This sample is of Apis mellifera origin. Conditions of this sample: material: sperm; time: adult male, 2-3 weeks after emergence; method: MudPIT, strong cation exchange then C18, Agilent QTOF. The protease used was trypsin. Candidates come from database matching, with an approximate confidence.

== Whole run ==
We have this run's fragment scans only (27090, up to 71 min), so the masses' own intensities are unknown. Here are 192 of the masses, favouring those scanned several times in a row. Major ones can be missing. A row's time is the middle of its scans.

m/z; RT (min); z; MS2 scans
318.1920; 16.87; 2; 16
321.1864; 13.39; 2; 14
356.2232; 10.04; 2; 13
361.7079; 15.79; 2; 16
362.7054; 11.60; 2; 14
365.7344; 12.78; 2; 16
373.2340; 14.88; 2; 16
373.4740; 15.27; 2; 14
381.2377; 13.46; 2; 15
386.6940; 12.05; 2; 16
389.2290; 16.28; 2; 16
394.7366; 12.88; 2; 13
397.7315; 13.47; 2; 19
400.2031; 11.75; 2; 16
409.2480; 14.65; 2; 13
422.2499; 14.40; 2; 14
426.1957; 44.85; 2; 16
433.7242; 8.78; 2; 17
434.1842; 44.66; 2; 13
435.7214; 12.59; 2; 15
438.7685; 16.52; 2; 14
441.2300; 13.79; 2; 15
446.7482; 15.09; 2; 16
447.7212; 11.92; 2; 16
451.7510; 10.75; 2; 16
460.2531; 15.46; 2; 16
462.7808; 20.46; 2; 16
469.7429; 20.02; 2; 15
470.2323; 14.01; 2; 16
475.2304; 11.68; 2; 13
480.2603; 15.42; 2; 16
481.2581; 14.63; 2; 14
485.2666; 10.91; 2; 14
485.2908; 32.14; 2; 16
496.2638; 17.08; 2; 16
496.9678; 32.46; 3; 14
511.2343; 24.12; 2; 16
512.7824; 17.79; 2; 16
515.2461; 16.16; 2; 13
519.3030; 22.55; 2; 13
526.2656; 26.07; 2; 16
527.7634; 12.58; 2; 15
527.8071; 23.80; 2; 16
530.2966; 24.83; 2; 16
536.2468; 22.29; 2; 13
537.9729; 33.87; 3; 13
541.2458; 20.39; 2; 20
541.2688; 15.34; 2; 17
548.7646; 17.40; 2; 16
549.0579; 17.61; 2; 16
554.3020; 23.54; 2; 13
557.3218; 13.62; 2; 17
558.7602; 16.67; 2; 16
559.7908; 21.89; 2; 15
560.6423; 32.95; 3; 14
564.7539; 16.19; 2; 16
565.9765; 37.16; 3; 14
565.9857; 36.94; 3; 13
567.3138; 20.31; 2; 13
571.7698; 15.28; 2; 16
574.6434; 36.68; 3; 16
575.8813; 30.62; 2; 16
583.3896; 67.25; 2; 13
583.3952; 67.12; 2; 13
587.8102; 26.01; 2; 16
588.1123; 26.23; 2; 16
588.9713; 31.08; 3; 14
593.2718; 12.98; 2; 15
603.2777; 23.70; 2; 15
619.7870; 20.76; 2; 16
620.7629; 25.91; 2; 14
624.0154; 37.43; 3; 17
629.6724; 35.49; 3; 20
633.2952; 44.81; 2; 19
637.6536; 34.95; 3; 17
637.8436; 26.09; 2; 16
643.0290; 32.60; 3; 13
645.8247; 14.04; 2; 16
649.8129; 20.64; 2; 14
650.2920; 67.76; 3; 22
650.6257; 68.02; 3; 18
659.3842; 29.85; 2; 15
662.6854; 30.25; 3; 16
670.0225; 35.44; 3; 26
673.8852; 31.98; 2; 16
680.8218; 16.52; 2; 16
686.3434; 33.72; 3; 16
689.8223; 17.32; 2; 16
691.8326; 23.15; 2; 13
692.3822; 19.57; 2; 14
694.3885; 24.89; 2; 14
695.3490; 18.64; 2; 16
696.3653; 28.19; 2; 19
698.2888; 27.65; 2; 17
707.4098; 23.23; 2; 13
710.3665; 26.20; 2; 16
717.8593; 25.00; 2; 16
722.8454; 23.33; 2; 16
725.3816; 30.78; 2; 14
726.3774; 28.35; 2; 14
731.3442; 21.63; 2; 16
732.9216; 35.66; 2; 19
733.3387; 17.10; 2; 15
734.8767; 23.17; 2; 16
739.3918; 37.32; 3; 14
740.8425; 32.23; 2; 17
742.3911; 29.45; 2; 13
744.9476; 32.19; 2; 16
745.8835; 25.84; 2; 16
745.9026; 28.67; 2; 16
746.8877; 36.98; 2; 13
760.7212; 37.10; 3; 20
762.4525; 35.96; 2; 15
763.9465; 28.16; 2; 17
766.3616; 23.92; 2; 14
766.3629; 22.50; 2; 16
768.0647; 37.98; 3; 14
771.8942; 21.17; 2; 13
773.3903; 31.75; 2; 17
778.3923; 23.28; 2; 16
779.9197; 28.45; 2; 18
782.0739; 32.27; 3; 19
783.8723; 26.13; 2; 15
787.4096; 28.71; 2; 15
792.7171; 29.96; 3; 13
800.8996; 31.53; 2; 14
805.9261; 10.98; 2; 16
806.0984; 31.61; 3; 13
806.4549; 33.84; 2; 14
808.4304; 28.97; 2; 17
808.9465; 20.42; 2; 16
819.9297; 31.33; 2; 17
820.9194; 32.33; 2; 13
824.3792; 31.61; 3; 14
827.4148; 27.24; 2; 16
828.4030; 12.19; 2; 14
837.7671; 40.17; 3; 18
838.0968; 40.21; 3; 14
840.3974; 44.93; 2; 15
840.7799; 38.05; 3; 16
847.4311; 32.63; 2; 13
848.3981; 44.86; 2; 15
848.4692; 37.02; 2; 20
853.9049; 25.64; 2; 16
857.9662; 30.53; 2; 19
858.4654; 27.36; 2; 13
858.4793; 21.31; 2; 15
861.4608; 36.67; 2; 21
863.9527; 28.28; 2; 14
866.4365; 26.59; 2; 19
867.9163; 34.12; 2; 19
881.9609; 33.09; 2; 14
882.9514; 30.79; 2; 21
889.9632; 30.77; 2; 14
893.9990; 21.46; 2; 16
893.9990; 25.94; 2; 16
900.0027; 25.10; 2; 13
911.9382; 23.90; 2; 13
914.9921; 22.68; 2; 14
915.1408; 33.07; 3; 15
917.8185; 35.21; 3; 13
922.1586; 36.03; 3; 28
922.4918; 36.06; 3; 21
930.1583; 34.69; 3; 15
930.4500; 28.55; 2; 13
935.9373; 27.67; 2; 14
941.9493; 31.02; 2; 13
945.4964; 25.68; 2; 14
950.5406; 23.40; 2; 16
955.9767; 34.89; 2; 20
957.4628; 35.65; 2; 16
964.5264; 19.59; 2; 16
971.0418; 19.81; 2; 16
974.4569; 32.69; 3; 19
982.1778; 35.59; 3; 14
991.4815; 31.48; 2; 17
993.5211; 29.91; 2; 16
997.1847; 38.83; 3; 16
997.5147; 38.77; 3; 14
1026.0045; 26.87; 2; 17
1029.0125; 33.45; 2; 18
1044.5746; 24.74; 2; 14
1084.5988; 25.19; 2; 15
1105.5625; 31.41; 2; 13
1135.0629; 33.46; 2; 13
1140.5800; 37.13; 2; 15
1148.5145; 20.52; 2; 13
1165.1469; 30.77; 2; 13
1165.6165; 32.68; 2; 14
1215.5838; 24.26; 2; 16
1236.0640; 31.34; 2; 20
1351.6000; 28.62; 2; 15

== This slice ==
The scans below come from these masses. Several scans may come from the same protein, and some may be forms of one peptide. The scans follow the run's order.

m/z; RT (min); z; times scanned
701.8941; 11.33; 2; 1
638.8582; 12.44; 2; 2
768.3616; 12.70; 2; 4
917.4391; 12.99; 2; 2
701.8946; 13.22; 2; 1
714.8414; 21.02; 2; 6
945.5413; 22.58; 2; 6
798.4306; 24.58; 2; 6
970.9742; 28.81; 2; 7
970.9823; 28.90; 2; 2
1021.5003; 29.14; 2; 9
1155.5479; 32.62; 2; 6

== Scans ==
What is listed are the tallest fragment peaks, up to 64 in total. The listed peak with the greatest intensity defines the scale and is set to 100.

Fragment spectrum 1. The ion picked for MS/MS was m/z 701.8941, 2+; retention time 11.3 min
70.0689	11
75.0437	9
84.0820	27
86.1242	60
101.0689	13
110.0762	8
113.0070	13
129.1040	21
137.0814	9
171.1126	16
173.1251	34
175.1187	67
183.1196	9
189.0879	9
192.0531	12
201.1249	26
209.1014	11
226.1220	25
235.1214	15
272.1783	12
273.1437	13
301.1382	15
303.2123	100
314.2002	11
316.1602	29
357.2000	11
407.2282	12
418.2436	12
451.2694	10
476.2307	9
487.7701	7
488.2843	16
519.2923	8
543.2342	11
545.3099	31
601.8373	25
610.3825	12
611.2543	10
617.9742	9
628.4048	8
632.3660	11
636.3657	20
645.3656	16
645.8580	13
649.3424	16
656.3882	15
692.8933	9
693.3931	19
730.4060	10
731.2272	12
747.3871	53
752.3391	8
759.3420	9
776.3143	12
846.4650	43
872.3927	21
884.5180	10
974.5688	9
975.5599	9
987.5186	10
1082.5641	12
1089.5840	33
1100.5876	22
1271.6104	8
Leading candidate: LSIDKVDLTDKR
Estimated confidence: 0.99
Annotation: 84.0820 = K-NH3 immonium, 173.1251 = a(2), 175.1187 = y(1), 183.1196 = b(2)-H2O, 201.1249 = b(2), 303.2123 = y(2), 314.2002 = b(3), 418.2436 = y(3), 487.7701 = y(8)^2, 519.2923 = y(4), 545.3099 = y(9)^2, 601.8373 = y(10)^2, 628.4048 = a(6), 632.3660 = y(5), 636.3657 = y(11)-H2O^2, 645.3656 = y(11)^2, 645.8580 = y(11)^2 M+1, 656.3882 = b(6), 692.8933 = parent-H2O^2, 693.3931 = parent-NH3^2, 747.3871 = y(6), 846.4650 = y(7), 884.5180 = b(8), 974.5688 = y(8), 975.5599 = y(8) M+1, 1082.5641 = b(10)-H2O, 1089.5840 = y(9), 1100.5876 = b(10)

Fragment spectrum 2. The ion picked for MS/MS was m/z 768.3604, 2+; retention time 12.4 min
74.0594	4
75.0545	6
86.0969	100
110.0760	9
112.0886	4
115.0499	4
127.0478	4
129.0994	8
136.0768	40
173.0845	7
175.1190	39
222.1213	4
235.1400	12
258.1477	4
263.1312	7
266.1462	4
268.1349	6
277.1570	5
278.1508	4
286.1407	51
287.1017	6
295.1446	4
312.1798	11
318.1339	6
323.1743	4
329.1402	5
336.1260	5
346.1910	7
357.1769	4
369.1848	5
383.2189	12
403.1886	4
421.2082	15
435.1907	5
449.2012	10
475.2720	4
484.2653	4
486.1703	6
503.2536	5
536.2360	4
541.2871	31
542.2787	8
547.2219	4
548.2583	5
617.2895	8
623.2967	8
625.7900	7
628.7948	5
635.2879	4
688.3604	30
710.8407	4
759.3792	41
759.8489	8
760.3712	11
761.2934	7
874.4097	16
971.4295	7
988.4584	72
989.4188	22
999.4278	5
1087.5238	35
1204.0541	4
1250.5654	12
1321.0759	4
Leading candidate: GDIYVNDAFGTAHR
Estimated confidence: 0.99
Annotation: 74.0594 = T immonium, 86.0969 = L/I immonium, 112.0886 = R-NH3 immonium, 136.0768 = Y immonium, 175.1190 = y(1), 258.1477 = a(3), 268.1349 = b(3)-H2O, 277.1570 = internal IY, 286.1407 = b(3), 295.1446 = y(2)-NH3, 312.1798 = y(2), 329.1402 = internal VND, 383.2189 = y(3), 421.2082 = a(4), 449.2012 = b(4), 484.2653 = y(4), 541.2871 = y(5), 548.2583 = b(5), 617.2895 = y(11)-NH3^2, 625.7900 = y(11)^2, 688.3604 = y(6), 759.3792 = y(7), 759.8489 = parent-NH3^2, 760.3712 = y(7) M+1, 874.4097 = y(8), 971.4295 = y(9)-NH3, 988.4584 = y(9), 1087.5238 = y(10), 1250.5654 = y(11)

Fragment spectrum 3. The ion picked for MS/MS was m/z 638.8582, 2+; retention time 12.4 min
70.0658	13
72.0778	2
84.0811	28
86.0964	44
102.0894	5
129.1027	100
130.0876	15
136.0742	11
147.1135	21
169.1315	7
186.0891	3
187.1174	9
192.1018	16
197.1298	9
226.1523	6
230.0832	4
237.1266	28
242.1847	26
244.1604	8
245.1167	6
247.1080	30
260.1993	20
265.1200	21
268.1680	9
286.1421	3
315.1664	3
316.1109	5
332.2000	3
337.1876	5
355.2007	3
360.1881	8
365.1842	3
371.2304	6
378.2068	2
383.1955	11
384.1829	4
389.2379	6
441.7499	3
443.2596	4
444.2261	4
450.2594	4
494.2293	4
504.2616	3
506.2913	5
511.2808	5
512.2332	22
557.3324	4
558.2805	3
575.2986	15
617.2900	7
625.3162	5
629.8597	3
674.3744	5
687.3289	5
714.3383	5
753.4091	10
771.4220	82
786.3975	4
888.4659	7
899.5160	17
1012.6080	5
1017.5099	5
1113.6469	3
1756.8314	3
Leading candidate: YTIKPVADELK
Estimated confidence: 0.99
Annotation: 70.0658 = P immonium, 84.0811 = K-NH3 immonium, 86.0964 = L/I immonium, 129.1027 = y(1)-H2O, 130.0876 = y(1)-NH3, 136.0742 = Y immonium, 147.1135 = y(1), 169.1315 = internal PV-CO, 197.1298 = internal PV, 226.1523 = internal KP, 237.1266 = a(2), 242.1847 = y(2)-H2O, 247.1080 = b(2)-H2O, 260.1993 = y(2), 265.1200 = b(2), 268.1680 = internal PVA, 286.1421 = internal VAD, 316.1109 = internal ADE, 360.1881 = b(3)-H2O, 371.2304 = y(3)-H2O, 378.2068 = b(3), 383.1955 = internal PVAD, 389.2379 = y(3), 441.7499 = y(8)-NH3^2, 450.2594 = y(8)^2, 504.2616 = y(4), 506.2913 = b(4), 512.2332 = internal PVADE, 557.3324 = y(10)^2, 558.2805 = y(5)-NH3, 575.2986 = y(5), 625.3162 = internal PVADEL, 629.8597 = parent-H2O^2, 674.3744 = y(6), 753.4091 = y(7)-H2O, 771.4220 = y(7), 888.4659 = b(8), 899.5160 = y(8), 1012.6080 = y(9), 1017.5099 = b(9), 1113.6469 = y(10)

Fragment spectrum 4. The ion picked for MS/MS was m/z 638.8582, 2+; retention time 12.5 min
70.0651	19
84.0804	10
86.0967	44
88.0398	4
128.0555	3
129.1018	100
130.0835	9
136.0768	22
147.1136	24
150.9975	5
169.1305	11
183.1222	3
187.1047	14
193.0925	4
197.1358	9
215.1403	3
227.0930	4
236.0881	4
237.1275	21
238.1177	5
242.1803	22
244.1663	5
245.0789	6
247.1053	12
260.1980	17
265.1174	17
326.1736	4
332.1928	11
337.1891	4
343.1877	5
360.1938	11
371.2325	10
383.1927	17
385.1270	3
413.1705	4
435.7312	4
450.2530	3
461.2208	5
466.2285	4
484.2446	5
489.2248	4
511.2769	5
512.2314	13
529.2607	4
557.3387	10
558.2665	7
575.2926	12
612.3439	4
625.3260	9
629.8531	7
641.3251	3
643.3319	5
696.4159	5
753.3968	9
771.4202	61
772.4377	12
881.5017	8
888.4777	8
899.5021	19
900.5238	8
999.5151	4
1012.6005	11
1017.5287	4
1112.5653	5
Same precursor as scan 3 and at about the same time. The peaks in common include that scan's y(1), y(2), y(5), y(7), y(8), y(8)^2, y(9) and y(10)^2.
Leading candidate: YTIKPVADELK
Estimated confidence: 0.99
Annotation: 70.0651 = P immonium, 84.0804 = K-NH3 immonium, 86.0967 = L/I immonium, 88.0398 = D immonium, 129.1018 = y(1)-H2O, 130.0835 = y(1)-NH3, 136.0768 = Y immonium, 147.1136 = y(1), 215.1403 = internal TI, 237.1275 = a(2), 245.0789 = internal DE, 247.1053 = b(2)-H2O, 260.1980 = y(2), 265.1174 = b(2), 343.1877 = b(6)-NH3^2, 360.1938 = b(3)-H2O, 371.2325 = y(3)-H2O, 383.1927 = internal PVAD, 435.7312 = b(8)-H2O^2, 450.2530 = y(8)^2, 512.2314 = internal PVADE, 557.3387 = y(10)^2, 558.2665 = y(5)-NH3, 575.2926 = y(5), 625.3260 = internal PVADEL, 629.8531 = parent-H2O^2, 753.3968 = y(7)-H2O, 771.4202 = y(7), 881.5017 = y(8)-H2O, 888.4777 = b(8), 899.5021 = y(8), 999.5151 = b(9)-H2O, 1012.6005 = y(9), 1017.5287 = b(9), 1112.5653 = b(10)-H2O

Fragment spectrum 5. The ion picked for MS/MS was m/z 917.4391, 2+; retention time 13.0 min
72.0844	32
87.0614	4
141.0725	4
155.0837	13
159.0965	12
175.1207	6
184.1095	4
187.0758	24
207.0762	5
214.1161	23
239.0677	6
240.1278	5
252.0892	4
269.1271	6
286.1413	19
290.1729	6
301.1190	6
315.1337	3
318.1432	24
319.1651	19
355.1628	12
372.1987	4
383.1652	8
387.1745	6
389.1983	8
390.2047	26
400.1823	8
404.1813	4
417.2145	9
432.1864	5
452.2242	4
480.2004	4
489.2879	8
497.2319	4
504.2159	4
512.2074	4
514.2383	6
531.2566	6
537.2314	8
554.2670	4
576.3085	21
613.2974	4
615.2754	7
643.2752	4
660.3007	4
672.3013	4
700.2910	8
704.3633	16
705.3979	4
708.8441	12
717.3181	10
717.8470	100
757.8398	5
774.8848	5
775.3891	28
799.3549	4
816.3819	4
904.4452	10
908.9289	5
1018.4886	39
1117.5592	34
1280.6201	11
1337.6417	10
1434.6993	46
Leading candidate: GEVNPGYVNEAQSVAGSR
Estimated confidence: 0.99
Annotation: 155.0837 = internal PG, 175.1207 = y(1), 187.0758 = b(2), 214.1161 = internal VN, 269.1271 = internal NPG, 286.1413 = b(3), 315.1337 = internal NEA, 318.1432 = internal PGY, 319.1651 = y(3), 372.1987 = y(4)-H2O, 383.1652 = b(4)-NH3, 390.2047 = y(4), 400.1823 = b(4), 417.2145 = internal PGYV, 432.1864 = internal NPGY, 480.2004 = b(5)-NH3, 489.2879 = y(5), 497.2319 = b(5), 531.2566 = internal PGYVN, 537.2314 = b(6)-NH3, 554.2670 = b(6), 576.3085 = y(6), 660.3007 = y(13)-H2O^2, 700.2910 = b(7)-NH3, 704.3633 = y(7), 708.8441 = y(14)-H2O^2, 717.3181 = b(7), 717.8470 = y(14)^2, 774.8848 = y(15)^2, 775.3891 = y(8), 799.3549 = b(8)-NH3, 816.3819 = b(8), 904.4452 = y(9), 908.9289 = parent-NH3^2, 1018.4886 = y(10), 1117.5592 = y(11), 1280.6201 = y(12), 1337.6417 = y(13), 1434.6993 = y(14)

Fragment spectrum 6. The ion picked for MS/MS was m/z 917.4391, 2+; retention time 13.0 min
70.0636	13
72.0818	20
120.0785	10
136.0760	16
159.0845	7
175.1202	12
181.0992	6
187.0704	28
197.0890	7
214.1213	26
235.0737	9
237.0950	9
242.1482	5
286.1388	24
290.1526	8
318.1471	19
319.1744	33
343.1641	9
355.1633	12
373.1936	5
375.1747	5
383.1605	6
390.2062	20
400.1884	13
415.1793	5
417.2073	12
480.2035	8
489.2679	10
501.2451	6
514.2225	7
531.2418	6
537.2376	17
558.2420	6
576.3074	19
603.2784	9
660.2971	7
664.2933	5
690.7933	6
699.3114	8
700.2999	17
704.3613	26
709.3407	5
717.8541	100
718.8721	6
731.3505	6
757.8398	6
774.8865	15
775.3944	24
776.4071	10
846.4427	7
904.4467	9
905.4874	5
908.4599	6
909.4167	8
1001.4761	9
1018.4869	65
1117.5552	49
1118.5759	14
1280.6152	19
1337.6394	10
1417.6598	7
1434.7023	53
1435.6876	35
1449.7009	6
The same precursor as scan 5 and at about the same time. Shared peaks include that scan's y(9), y(10), y(11), y(12), y(13), y(14), y(14)^2 and y(15)^2.
Leading candidate: GEVNPGYVNEAQSVAGSR
Estimated confidence: 0.99
Annotation: 70.0636 = P immonium, 72.0818 = V immonium, 136.0760 = Y immonium, 175.1202 = y(1), 187.0704 = b(2), 214.1213 = internal VN, 286.1388 = b(3), 318.1471 = internal PGY, 319.1744 = y(3), 343.1641 = internal EVN, 373.1936 = y(4)-NH3, 383.1605 = b(4)-NH3, 390.2062 = y(4), 400.1884 = b(4), 417.2073 = internal PGYV, 480.2035 = b(5)-NH3, 489.2679 = y(5), 501.2451 = y(10)-NH3^2, 537.2376 = b(6)-NH3, 576.3074 = y(6), 660.2971 = y(13)-H2O^2, 699.3114 = b(7)-H2O, 700.2999 = b(7)-NH3, 704.3613 = y(7), 709.3407 = y(14)-NH3^2, 717.8541 = y(14)^2, 774.8865 = y(15)^2, 775.3944 = y(8), 776.4071 = y(8) M+1, 904.4467 = y(9), 908.4599 = parent-H2O^2, 1001.4761 = y(10)-NH3, 1018.4869 = y(10), 1117.5552 = y(11), 1118.5759 = y(11) M+1, 1280.6152 = y(12), 1337.6394 = y(13), 1417.6598 = y(14)-NH3, 1434.7023 = y(14), 1435.6876 = y(14) M+1

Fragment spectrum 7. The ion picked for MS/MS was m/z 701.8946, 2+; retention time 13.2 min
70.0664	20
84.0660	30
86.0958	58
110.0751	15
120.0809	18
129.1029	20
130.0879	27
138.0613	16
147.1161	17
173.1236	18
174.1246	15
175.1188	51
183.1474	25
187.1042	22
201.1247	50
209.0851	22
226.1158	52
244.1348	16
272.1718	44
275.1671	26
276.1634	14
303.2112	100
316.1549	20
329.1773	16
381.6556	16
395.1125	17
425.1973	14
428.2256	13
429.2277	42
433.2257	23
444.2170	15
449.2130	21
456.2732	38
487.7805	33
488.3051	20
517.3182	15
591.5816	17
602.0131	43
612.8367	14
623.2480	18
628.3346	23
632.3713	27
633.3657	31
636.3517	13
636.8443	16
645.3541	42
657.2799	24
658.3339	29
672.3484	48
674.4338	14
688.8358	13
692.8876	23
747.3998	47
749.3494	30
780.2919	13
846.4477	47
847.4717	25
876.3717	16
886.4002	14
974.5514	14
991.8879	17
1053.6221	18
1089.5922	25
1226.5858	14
The same precursor as scan 1, but 2 min later. The peaks in common include scan 1's y(2), y(5), y(6), y(7), y(8), y(8)^2, y(9) and y(11)^2.
Leading candidate: LSIDKVDLTDKR
Estimated confidence: 0.99
Annotation: 86.0958 = L/I immonium, 173.1236 = a(2), 175.1188 = y(1), 201.1247 = b(2), 303.2112 = y(2), 429.2277 = b(4), 456.2732 = internal IDKV, 487.7805 = y(8)^2, 632.3713 = y(5), 636.3517 = y(11)-H2O^2, 636.8443 = y(11)-NH3^2, 645.3541 = y(11)^2, 692.8876 = parent-H2O^2, 747.3998 = y(6), 846.4477 = y(7), 974.5514 = y(8), 1089.5922 = y(9)

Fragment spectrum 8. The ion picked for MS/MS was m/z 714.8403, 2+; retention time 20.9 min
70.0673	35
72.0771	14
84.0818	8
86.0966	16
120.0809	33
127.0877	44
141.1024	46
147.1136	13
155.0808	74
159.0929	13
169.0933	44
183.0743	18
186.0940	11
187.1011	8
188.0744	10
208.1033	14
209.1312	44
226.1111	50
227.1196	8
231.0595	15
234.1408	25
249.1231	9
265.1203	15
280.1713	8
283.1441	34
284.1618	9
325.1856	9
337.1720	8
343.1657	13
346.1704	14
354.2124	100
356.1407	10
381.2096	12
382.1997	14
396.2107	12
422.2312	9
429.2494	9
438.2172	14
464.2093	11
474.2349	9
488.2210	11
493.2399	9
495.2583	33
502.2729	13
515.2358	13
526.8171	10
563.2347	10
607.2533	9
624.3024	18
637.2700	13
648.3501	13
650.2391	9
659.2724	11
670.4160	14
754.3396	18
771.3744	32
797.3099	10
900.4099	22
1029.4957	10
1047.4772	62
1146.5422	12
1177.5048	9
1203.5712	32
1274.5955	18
Leading candidate: GPAGVFEFENFSK
Estimated confidence: 0.99
Annotation: 70.0673 = P immonium, 84.0818 = K-NH3 immonium, 120.0809 = F immonium, 127.0877 = a(2), 141.1024 = internal PA-CO, 147.1136 = y(1), 155.0808 = b(2), 169.0933 = internal PA, 208.1033 = b(3)-H2O, 226.1111 = b(3), 234.1408 = y(2), 265.1203 = b(4)-H2O, 283.1441 = b(4), 325.1856 = internal PAGV, 354.2124 = a(5), 381.2096 = y(3), 382.1997 = b(5), 495.2583 = y(4), 515.2358 = y(8)-H2O^2, 607.2533 = y(5)-NH3, 624.3024 = y(5), 754.3396 = y(6)-NH3, 771.3744 = y(6), 900.4099 = y(7), 1029.4957 = y(8)-H2O, 1047.4772 = y(8), 1146.5422 = y(9), 1177.5048 = b(11)-H2O, 1203.5712 = y(10), 1274.5955 = y(11)

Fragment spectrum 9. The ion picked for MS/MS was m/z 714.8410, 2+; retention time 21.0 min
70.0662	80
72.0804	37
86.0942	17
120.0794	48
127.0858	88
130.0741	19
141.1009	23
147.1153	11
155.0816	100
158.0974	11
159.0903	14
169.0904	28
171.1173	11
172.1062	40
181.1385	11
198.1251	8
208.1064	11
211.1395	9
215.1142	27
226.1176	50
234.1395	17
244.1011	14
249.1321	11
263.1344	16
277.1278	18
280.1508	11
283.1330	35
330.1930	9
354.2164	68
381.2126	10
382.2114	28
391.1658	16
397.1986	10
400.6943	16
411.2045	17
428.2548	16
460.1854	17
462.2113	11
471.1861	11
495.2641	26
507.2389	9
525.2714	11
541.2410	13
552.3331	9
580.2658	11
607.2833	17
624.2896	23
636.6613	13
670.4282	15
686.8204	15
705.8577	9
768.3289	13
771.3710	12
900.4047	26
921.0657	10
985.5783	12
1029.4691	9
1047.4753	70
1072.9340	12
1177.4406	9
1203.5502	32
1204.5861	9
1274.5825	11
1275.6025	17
The same precursor as scan 8 and at about the same time. Recurring here: scan 8's y(3), y(4), y(5), y(6), y(7), y(8), y(10) and y(11).
Leading candidate: GPAGVFEFENFSK
Estimated confidence: 0.99
Annotation: 70.0662 = P immonium, 72.0804 = V immonium, 120.0794 = F immonium, 127.0858 = a(2), 147.1153 = y(1), 155.0816 = b(2), 198.1251 = a(3), 208.1064 = b(3)-H2O, 226.1176 = b(3), 234.1395 = y(2), 283.1330 = b(4), 354.2164 = a(5), 381.2126 = y(3), 382.2114 = b(5), 391.1658 = internal FEN, 495.2641 = y(4), 607.2833 = y(5)-NH3, 624.2896 = y(5), 705.8577 = parent-H2O^2, 771.3710 = y(6), 900.4047 = y(7), 1029.4691 = y(8)-H2O, 1047.4753 = y(8), 1203.5502 = y(10), 1274.5825 = y(11), 1275.6025 = y(11) M+1

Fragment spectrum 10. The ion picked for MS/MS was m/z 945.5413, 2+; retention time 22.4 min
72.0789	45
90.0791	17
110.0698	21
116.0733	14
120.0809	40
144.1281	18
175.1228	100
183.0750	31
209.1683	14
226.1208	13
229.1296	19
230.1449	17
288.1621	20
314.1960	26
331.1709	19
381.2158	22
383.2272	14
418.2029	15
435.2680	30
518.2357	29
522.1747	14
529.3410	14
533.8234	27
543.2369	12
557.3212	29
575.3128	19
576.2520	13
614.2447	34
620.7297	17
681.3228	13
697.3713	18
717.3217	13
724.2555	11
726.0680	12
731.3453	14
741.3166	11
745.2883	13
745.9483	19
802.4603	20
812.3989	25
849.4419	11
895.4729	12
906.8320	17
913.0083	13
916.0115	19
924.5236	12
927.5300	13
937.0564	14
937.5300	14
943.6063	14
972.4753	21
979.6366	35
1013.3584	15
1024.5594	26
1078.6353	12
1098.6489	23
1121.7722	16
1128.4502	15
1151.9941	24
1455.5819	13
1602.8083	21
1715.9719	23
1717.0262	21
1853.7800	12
Leading candidate: SLSLRPVLLVAPPEQDR
Estimated confidence: 0.90
Annotation: 72.0789 = V immonium, 175.1228 = y(1), 288.1621 = b(3), 383.2272 = b(4)-H2O, 418.2029 = y(3), 557.3212 = b(5), 812.3989 = y(7), 937.0564 = parent-NH3^2, 979.6366 = b(9), 1024.5594 = y(9), 1715.9719 = b(16)

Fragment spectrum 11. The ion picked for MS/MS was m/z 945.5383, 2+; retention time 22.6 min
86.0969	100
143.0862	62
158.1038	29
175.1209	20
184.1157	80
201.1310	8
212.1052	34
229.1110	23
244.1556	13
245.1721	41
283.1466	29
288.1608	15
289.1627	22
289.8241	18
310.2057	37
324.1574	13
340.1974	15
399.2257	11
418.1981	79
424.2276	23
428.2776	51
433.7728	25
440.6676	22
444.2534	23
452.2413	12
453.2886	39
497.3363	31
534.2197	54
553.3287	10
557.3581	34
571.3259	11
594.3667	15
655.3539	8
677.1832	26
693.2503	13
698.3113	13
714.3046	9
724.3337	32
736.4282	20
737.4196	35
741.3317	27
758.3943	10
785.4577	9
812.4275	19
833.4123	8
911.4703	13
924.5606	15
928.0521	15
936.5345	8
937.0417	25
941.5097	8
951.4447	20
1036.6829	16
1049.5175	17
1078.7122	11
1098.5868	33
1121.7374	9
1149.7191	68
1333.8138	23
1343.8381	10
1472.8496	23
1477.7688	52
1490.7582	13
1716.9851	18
Same precursor as scan 10 and at about the same time. Shared peaks include that scan's b(3), y(1) and y(3).
Leading candidate: SLSLRPVLLVAPPEQDR
Estimated confidence: 0.99
Annotation: 86.0969 = L/I immonium, 175.1209 = y(1), 201.1310 = b(2), 288.1608 = b(3), 324.1574 = internal PPE, 418.1981 = y(3), 433.7728 = b(8)^2, 557.3581 = b(5), 724.3337 = y(6)-NH3, 736.4282 = b(7)-NH3, 741.3317 = y(6), 911.4703 = y(8), 936.5345 = parent-H2O^2, 937.0417 = parent-NH3^2, 1078.7122 = b(10), 1121.7374 = a(11), 1149.7191 = b(11), 1343.8381 = b(13), 1472.8496 = b(14)

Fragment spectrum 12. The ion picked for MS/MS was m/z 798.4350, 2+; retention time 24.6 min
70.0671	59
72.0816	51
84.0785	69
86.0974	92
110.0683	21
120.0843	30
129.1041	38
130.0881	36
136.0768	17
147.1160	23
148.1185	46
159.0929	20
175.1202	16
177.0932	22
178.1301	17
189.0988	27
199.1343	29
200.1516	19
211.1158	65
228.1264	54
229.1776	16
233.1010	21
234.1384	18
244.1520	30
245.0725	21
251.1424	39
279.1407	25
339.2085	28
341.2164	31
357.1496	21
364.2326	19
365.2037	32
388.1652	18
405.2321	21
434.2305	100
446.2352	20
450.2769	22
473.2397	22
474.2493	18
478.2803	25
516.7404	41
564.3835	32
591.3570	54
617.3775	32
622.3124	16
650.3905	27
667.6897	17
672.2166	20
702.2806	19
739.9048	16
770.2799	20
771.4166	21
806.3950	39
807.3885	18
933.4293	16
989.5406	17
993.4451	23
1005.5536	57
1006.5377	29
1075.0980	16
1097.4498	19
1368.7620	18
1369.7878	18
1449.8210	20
Leading candidate: VQIHLPIDFVTADK
Estimated confidence: 0.70
Annotation: 70.0671 = P immonium, 72.0816 = V immonium, 84.0785 = K-NH3 immonium, 86.0974 = L/I immonium, 120.0843 = F immonium, 129.1041 = y(1)-H2O, 130.0881 = y(1)-NH3, 147.1160 = y(1), 211.1158 = b(2)-NH3, 228.1264 = b(2), 341.2164 = b(3), 364.2326 = internal IHL, 434.2305 = y(4), 446.2352 = y(8)-NH3^2, 473.2397 = internal PIDF, 478.2803 = b(4), 591.3570 = b(5), 739.9048 = y(13)-H2O^2, 1005.5536 = y(9), 1368.7620 = y(12), 1369.7878 = y(12) M+1, 1449.8210 = b(13)

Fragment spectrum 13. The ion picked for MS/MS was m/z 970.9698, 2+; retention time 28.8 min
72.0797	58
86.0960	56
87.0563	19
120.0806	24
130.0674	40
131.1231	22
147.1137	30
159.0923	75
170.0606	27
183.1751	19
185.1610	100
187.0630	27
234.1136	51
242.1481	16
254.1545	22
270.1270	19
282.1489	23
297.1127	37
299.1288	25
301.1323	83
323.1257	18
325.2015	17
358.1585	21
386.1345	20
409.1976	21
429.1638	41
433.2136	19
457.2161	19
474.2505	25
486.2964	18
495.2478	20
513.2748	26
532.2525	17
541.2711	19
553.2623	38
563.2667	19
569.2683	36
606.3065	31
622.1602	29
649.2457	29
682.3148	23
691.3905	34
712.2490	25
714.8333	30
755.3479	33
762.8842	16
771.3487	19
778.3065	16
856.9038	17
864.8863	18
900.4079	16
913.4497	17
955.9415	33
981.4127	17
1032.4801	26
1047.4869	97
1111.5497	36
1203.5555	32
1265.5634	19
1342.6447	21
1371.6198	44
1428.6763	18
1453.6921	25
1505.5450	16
Relative to scan 9, the neutral mass is about 512.26 Da heavier. Recurring here: that scan's y(1), y(7), y(8) and y(10).
Leading candidate: IVWNGPAGVFEFENFSK
Estimated confidence: 0.90
Annotation: 72.0797 = V immonium, 86.0960 = L/I immonium, 87.0563 = N immonium, 120.0806 = F immonium, 147.1137 = y(1), 159.0923 = W immonium, 185.1610 = a(2), 457.2161 = internal VWNG, 495.2478 = y(4), 513.2748 = b(4), 553.2623 = b(5)-NH3, 606.3065 = y(5)-H2O, 714.8333 = y(13)^2, 762.8842 = y(14)-H2O^2, 771.3487 = y(6), 864.8863 = y(15)^2, 900.4079 = y(7), 1047.4869 = y(8), 1203.5555 = y(10), 1371.6198 = y(12), 1428.6763 = y(13)

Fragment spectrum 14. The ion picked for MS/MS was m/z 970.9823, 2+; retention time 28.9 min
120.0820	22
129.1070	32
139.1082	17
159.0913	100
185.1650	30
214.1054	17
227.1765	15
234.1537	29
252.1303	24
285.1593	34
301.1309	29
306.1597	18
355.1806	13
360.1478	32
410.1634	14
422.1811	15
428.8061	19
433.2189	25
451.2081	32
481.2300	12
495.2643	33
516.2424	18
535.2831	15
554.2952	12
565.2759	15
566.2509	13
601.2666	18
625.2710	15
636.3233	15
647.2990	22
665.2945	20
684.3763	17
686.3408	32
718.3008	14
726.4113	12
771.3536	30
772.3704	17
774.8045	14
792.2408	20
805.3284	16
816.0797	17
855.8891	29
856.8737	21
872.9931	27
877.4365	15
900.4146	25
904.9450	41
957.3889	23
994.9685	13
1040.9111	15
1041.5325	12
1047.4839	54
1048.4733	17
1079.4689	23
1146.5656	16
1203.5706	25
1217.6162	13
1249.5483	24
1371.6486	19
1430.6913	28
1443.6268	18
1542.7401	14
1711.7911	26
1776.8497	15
The same precursor as scan 13 and at about the same time. The peaks in common include scan 13's y(6), y(7), y(8), y(10) and y(12).
Leading candidate: IVWNGPAGVFEFENFSK
Estimated confidence: 0.99
Annotation: 120.0820 = F immonium, 159.0913 = W immonium, 185.1650 = a(2), 234.1537 = y(2), 495.2643 = y(4), 565.2759 = y(9)-NH3^2, 686.3408 = y(12)^2, 771.3536 = y(6), 855.8891 = y(15)-H2O^2, 877.4365 = b(9)-NH3, 900.4146 = y(7), 1041.5325 = b(10), 1047.4839 = y(8), 1048.4733 = y(8) M+1, 1146.5656 = y(9), 1203.5706 = y(10), 1371.6486 = y(12), 1542.7401 = y(14), 1711.7911 = y(15)-NH3, 1776.8497 = b(16)-H2O

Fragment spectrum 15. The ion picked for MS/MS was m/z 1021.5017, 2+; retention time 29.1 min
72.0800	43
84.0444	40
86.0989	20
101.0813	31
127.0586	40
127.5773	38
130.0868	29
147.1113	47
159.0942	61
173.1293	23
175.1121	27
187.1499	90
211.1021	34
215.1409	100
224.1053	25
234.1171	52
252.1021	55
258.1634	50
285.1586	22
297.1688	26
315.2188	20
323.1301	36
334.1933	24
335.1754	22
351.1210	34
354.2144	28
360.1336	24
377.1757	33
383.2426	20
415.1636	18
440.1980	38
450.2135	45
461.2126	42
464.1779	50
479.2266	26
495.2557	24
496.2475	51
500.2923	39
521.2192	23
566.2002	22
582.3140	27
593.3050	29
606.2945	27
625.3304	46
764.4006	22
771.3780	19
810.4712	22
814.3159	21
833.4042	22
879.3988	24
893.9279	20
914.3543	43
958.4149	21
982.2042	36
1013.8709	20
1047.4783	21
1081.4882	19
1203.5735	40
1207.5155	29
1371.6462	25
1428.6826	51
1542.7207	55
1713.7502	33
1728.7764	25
Compared with scan 14, this peptide measures about 101.04 Da heavier. Shared peaks include scan 14's y(4), y(8), y(10), y(12) and y(14).
Leading candidate: TIVWNGPAGVFEFENFSK
Estimated confidence: 0.99
Annotation: 72.0800 = V immonium, 84.0444 = E-H2O immonium, 86.0989 = L/I immonium, 130.0868 = y(1)-NH3, 147.1113 = y(1), 159.0942 = W immonium, 187.1499 = a(2), 215.1409 = b(2), 495.2557 = y(4), 500.2923 = b(4), 593.3050 = y(10)-H2O^2, 606.2945 = y(5)-H2O, 771.3780 = y(6), 1047.4783 = y(8), 1203.5735 = y(10), 1371.6462 = y(12), 1428.6826 = y(13), 1542.7207 = y(14), 1728.7764 = y(15)

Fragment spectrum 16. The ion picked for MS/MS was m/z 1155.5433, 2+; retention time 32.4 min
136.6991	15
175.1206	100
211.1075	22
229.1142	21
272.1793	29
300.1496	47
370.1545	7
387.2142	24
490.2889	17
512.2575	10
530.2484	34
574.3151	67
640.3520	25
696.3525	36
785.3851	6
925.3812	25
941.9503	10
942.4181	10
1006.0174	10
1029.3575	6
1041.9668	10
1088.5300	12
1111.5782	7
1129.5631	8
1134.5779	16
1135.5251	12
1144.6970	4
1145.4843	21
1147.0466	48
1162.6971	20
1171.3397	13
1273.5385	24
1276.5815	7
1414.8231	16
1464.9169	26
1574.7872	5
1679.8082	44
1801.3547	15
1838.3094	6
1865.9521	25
Leading candidate: no confident match

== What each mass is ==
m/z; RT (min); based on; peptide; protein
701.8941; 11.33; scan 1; LSIDKVDLTDKR; Phosphoglycerate kinase (A0A7M7R8E3)
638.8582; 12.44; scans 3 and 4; YTIKPVADELK; Phosphoglycerate kinase (A0A7M7R8E3)
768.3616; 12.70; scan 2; GDIYVNDAFGTAHR; Phosphoglycerate kinase (A0A7M7R8E3)
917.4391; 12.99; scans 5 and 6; GEVNPGYVNEAQSVAGSR; LHFPL tetraspan subfamily member 5 protein isoform X1 (A0A7M7LSG8)
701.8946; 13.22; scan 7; LSIDKVDLTDKR; Phosphoglycerate kinase (A0A7M7R8E3)
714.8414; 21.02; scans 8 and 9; GPAGVFEFENFSK; Phosphoglycerate kinase (A0A7M7R8E3)
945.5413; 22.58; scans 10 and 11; SLSLRPVLLVAPPEQDR; LHFPL tetraspan subfamily member 5 protein isoform X1 (A0A7M7LSG8)
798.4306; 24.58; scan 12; VQIHLPIDFVTADK (uncertain); Phosphoglycerate kinase (A0A7M7R8E3), if the peptide is right
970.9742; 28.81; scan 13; IVWNGPAGVFEFENFSK; Phosphoglycerate kinase (A0A7M7R8E3)
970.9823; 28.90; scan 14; IVWNGPAGVFEFENFSK; Phosphoglycerate kinase (A0A7M7R8E3)
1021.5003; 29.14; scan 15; TIVWNGPAGVFEFENFSK; Phosphoglycerate kinase (A0A7M7R8E3)
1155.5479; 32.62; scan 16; unassigned; -

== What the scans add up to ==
- Scans 1, 2, 3, 4, 7, 8, 9, 13, 14 and 15: 6 peptides of Phosphoglycerate kinase (411576, A0A7M7R8E3). These scans cover residues 6-17, 74-84, 156-169 and 331-348 of its 415 residues. Scan 12 may belong here too.
- Scans 5, 6, 10 and 11: 2 peptides of LHFPL tetraspan subfamily member 5 protein isoform X1 (100576826, A0A7M7LSG8). These scans cover residues 219-236 and 238-254 of its 295 residues.